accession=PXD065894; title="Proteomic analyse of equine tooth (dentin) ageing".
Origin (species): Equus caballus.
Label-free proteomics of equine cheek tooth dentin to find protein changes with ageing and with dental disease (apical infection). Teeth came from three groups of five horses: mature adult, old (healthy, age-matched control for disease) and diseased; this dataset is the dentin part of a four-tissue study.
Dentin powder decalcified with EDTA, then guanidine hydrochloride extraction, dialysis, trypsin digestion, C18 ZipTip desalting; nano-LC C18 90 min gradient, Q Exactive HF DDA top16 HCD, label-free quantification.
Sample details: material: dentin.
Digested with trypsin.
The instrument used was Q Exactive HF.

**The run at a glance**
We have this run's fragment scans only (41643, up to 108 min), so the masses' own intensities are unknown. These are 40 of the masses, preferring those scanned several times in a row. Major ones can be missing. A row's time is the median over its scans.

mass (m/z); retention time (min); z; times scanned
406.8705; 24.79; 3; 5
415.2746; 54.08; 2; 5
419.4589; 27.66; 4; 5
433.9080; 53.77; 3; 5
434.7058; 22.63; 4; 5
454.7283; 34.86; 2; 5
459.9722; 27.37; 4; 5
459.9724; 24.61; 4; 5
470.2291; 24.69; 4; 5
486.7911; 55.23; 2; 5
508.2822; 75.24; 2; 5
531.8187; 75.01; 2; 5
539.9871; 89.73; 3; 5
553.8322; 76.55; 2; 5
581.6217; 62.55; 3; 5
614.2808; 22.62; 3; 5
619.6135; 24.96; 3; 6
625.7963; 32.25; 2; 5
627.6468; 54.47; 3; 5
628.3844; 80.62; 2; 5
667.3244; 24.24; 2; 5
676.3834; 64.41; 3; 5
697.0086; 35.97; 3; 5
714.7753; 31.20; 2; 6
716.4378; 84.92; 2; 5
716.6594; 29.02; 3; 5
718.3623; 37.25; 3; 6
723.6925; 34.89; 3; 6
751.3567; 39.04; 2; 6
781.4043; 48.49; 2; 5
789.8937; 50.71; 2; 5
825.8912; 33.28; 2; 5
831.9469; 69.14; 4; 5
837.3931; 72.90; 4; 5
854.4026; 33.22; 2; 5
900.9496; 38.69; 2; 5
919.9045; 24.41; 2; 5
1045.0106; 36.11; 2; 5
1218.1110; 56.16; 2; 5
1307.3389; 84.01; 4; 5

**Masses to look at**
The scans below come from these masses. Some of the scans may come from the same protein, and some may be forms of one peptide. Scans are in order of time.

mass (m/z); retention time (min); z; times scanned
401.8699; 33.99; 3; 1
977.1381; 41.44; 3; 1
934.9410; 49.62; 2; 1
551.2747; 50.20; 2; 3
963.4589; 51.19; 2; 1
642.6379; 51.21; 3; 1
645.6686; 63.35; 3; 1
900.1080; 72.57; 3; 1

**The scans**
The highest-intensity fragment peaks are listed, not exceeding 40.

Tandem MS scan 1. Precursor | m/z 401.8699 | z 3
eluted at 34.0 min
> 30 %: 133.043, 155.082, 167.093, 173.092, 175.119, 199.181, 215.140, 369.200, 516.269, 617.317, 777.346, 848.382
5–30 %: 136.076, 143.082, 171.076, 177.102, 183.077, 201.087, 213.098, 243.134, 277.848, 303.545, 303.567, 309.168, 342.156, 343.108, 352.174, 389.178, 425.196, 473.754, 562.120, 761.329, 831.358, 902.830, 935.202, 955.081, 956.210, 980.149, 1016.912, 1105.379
Call: LLEAC[Carbamidomethyl]TFH[Carbamidomethyl]R (90%)
From: Serotransferrin (TF, P27425)
Identified fragments: {"imm C(cam)": 133.043, "internal-EA-CO": 173.092, "y1": 175.119, "internal-EA-H2O": 183.077, "a2": 199.181, "internal-EA": 201.087, "internal-LE-CO": 215.140, "internal-LE": 243.134, "internal-FH[Carbamidomethyl]": 342.156, "y2-NH3": 352.174, "y2": 369.200, "y5++": 389.178, "y3": 516.269, "y4": 617.317, "y5": 777.346, "y6-NH3": 831.358, "y6": 848.382}

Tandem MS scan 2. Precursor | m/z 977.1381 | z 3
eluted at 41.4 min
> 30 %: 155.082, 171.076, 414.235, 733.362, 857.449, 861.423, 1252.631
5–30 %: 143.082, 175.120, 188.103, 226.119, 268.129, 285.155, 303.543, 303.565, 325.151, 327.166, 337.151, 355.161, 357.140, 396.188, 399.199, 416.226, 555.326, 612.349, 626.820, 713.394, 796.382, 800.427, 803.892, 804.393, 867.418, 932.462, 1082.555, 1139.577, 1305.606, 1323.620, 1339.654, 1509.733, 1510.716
Call: GPTGSP[Oxidation]GTSGPP[Oxidation]GLAGPP[Oxidation]GSP[Oxidation]GPQGSTGPP[Oxidation]GIR (35%); alternatively another sequence or form (65%)
From: Collagen type V alpha 2 chain (COL5A2, A0A9L0RVK7), if the peptide is right
Identified fragments: {"internal-P[Oxidation]G-CO": 143.082, "b2": 155.082, "internal-P[Oxidation]G": 171.076, "y1": 175.120, "internal-PQ": 226.119, "internal-GPP[Oxidation]": 268.129, "internal-GPP[Oxidation]G": 325.151, "internal-SGPP[Oxidation]": 355.161, "internal-P[Oxidation]GPQ": 396.188, "y5": 555.326, "y6": 612.349, "y13++": 626.820, "y7": 713.394, "y8": 800.427, "y17++": 803.892, "y17++ 13C": 804.393, "y9": 857.449, "y11": 1082.555, "y12": 1139.577, "y13": 1252.631, "b16-H2O": 1305.606, "b16": 1323.620, "y14": 1339.654, "y16": 1509.733}

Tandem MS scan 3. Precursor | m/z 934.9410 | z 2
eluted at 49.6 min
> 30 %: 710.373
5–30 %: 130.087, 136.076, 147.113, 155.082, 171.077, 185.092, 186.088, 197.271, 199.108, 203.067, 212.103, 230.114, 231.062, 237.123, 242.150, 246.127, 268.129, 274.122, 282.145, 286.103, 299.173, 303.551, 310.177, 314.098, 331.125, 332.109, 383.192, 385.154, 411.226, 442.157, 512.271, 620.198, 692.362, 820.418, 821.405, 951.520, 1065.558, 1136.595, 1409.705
Call: DDTQC[Carbamidomethyl]LANLQPTTTYK (99%)
From: Serotransferrin (TF, P27425)
Identified fragments: {"y1-NH3": 130.087, "imm Y": 136.076, "y1": 147.113, "internal-AN": 186.088, "internal-PT": 199.108, "a2": 203.067, "internal-TQ-H2O": 212.103, "internal-TQ": 230.114, "b2": 231.062, "internal-LQ": 242.150, "internal-C[Carbamidomethyl]L-CO": 246.127, "internal-C[Carbamidomethyl]L": 274.122, "internal-LAN": 299.173, "y2": 310.177, "b3-H2O": 314.098, "b3": 332.109, "y3": 411.226, "b4-H2O": 442.157, "y4": 512.271, "b5": 620.198, "y6-H2O": 692.362, "y6": 710.373, "y7-H2O": 820.418, "y7-NH3": 821.405, "y8": 951.520, "y9": 1065.558, "y10": 1136.595, "y12": 1409.705}

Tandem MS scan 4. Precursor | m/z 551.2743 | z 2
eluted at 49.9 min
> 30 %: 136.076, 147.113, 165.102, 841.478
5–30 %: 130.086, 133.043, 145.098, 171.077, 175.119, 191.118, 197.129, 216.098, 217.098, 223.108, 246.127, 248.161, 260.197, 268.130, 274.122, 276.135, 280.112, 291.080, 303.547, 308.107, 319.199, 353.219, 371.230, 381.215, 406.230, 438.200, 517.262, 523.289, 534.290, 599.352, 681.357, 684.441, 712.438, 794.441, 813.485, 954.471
Call: FC[Carbamidomethyl]LFQSATK (99%)
From: Serotransferrin (TF, P27425)
Identified fragments: {"y1-NH3": 130.086, "imm C(cam)": 133.043, "y1": 147.113, "y2": 248.161, "a2": 280.112, "b2": 308.107, "y3": 319.199, "y4": 406.230, "y5-NH3": 517.262, "y5": 534.290, "y6": 681.357, "y7": 794.441, "y8": 954.471}

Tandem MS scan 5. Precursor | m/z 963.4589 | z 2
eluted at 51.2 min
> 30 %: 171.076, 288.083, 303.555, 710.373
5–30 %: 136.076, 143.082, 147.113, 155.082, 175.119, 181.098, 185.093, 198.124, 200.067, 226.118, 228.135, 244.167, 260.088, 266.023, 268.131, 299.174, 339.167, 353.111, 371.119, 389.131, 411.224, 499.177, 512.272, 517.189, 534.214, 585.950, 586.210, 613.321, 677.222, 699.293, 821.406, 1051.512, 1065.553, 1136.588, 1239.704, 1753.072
Call: [Carbamidomethyl]-DDTQC[Carbamidomethyl]LANLQPTTTYK (35%); alternatively another sequence or form (65%)
From: Serotransferrin (TF, P27425), if the peptide is right
Identified fragments: {"imm Y": 136.076, "y1": 147.113, "internal-QP-CO": 198.124, "internal-QP": 226.118, "internal-NL": 228.135, "a2": 260.088, "b2": 288.083, "internal-LAN": 299.174, "b3-H2O": 371.119, "b3": 389.131, "y3": 411.224, "b4-H2O": 499.177, "y4": 512.272, "b4": 517.189, "y5": 613.321, "b5": 677.222, "y6": 710.373, "y7-NH3": 821.406, "y9": 1065.553, "y10": 1136.588}

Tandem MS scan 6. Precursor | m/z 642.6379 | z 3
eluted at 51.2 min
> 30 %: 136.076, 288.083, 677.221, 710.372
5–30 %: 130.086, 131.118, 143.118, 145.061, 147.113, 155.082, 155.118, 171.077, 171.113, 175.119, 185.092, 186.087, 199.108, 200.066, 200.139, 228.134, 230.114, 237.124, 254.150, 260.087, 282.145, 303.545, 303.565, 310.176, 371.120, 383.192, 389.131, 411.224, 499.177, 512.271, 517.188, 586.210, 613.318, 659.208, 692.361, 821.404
Relative to scan 3, this peptide measures about 57.02 Da heavier. Shared peaks include that scan's y1, y2, y3, y4 and y6. Shifted by that mass: scan 3's b2 to 288.083, b3 to 389.131, b5 to 677.221.
Call: [Carbamidomethyl]-DDTQC[Carbamidomethyl]LANLQPTTTYK (75%); alternatively another sequence or form (25%)
From: Serotransferrin (TF, P27425), if the peptide is right
Identified fragments: {"y1-NH3": 130.086, "imm Y": 136.076, "a1": 145.061, "y1": 147.113, "internal-PT-CO": 171.113, "internal-AN": 186.087, "internal-PT": 199.108, "internal-NL-CO": 200.139, "internal-NL": 228.134, "internal-TQ": 230.114, "a2": 260.087, "b2": 288.083, "y2": 310.176, "b3-H2O": 371.120, "b3": 389.131, "y3": 411.224, "b4-H2O": 499.177, "y4": 512.271, "b4": 517.188, "y5": 613.318, "b5-H2O": 659.208, "b5": 677.221, "y6-H2O": 692.361, "y6": 710.372, "y7-NH3": 821.404}

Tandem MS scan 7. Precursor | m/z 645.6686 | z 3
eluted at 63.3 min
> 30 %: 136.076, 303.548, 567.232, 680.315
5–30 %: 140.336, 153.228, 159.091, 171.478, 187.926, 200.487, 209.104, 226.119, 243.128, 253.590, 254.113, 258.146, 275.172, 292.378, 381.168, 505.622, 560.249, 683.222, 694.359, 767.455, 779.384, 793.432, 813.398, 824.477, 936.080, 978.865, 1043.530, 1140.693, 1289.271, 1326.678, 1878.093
Call: [Carbamidomethyl]-HWADLVLSYVGPQHAGK (45%); alternatively H[Carbamidomethyl]WADLVLSYVGPQHAGK (25%); alternatively another sequence or form (30%)
The site of the modification is ambiguous.
From: Alpha-1-B glycoprotein (A1BG, F6VJR6), if the peptide is right
Identified fragments under the best match: {"imm Y": 136.076, "imm W": 159.091, "internal-HA": 209.104, "internal-PQ": 226.119, "y3-NH3": 258.146, "y3": 275.172, "b2": 381.168, "b4": 567.232, "b5": 680.315, "y7": 694.359, "b6": 779.384, "y8": 793.432, "y10": 1043.530}

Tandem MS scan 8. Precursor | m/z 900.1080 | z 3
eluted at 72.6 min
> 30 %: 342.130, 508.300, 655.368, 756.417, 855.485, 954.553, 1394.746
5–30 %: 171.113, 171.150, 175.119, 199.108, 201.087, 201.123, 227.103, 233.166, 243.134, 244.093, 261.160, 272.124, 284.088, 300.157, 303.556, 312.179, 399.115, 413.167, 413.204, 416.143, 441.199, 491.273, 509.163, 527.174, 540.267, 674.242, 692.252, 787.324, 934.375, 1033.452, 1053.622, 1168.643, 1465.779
Call: EGDDQFLEVAEAPEDVVVTFPVHR (99%)
From: Alpha-1-B glycoprotein (A1BG, F6VJR6)
Identified fragments: {"internal-VA": 171.113, "y1": 175.119, "internal-PE-CO": 199.108, "internal-AE": 201.087, "internal-VT": 201.123, "internal-PE": 227.103, "internal-FL-CO": 233.166, "internal-LE": 243.134, "internal-DQ": 244.093, "internal-FL": 261.160, "internal-AEA": 272.124, "b3-H2O": 284.088, "internal-EVA": 300.157, "y2": 312.179, "internal-PED": 342.130, "b4-H2O": 399.115, "internal-APED": 413.167, "internal-GDDQ": 416.143, "internal-PEDV": 441.199, "y4-NH3": 491.273, "y4": 508.300, "b5-H2O": 527.174, "internal-PEDVV": 540.267, "y5": 655.368, "b6-H2O": 674.242, "b6": 692.252, "y6": 756.417, "b7-H2O": 787.324, "y7": 855.485, "b8": 934.375, "y8": 954.553, "b9": 1033.452, "y9": 1053.622, "y10": 1168.643, "y12": 1394.746, "y13": 1465.779}

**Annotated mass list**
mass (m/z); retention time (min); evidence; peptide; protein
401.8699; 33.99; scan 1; LLEAC[Carbamidomethyl]TFH[Carbamidomethyl]R; TF
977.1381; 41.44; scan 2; GPTGSP[Oxidation]GTSGPP[Oxidation]GLAGPP[Oxidation]GSP[Oxidation]GPQGSTGPP[Oxidation]GIR (only a guess); COL5A2, if the peptide is right
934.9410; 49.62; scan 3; DDTQC[Carbamidomethyl]LANLQPTTTYK; TF
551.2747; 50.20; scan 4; FC[Carbamidomethyl]LFQSATK; TF
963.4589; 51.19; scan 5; [Carbamidomethyl]-DDTQC[Carbamidomethyl]LANLQPTTTYK (only a guess); TF, if the peptide is right
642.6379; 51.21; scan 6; [Carbamidomethyl]-DDTQC[Carbamidomethyl]LANLQPTTTYK (uncertain); TF, if the peptide is right
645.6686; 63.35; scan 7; [Carbamidomethyl]-HWADLVLSYVGPQHAGK (only a guess); A1BG, if the peptide is right
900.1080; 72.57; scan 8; EGDDQFLEVAEAPEDVVVTFPVHR; A1BG

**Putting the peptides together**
- Scans 1, 3 and 4: 3 peptides of Serotransferrin (TF, P27425). These scans cover residues 646-654, 660-675 and 697-705 of its 706 residues. Scans 5 and 6 may belong here too.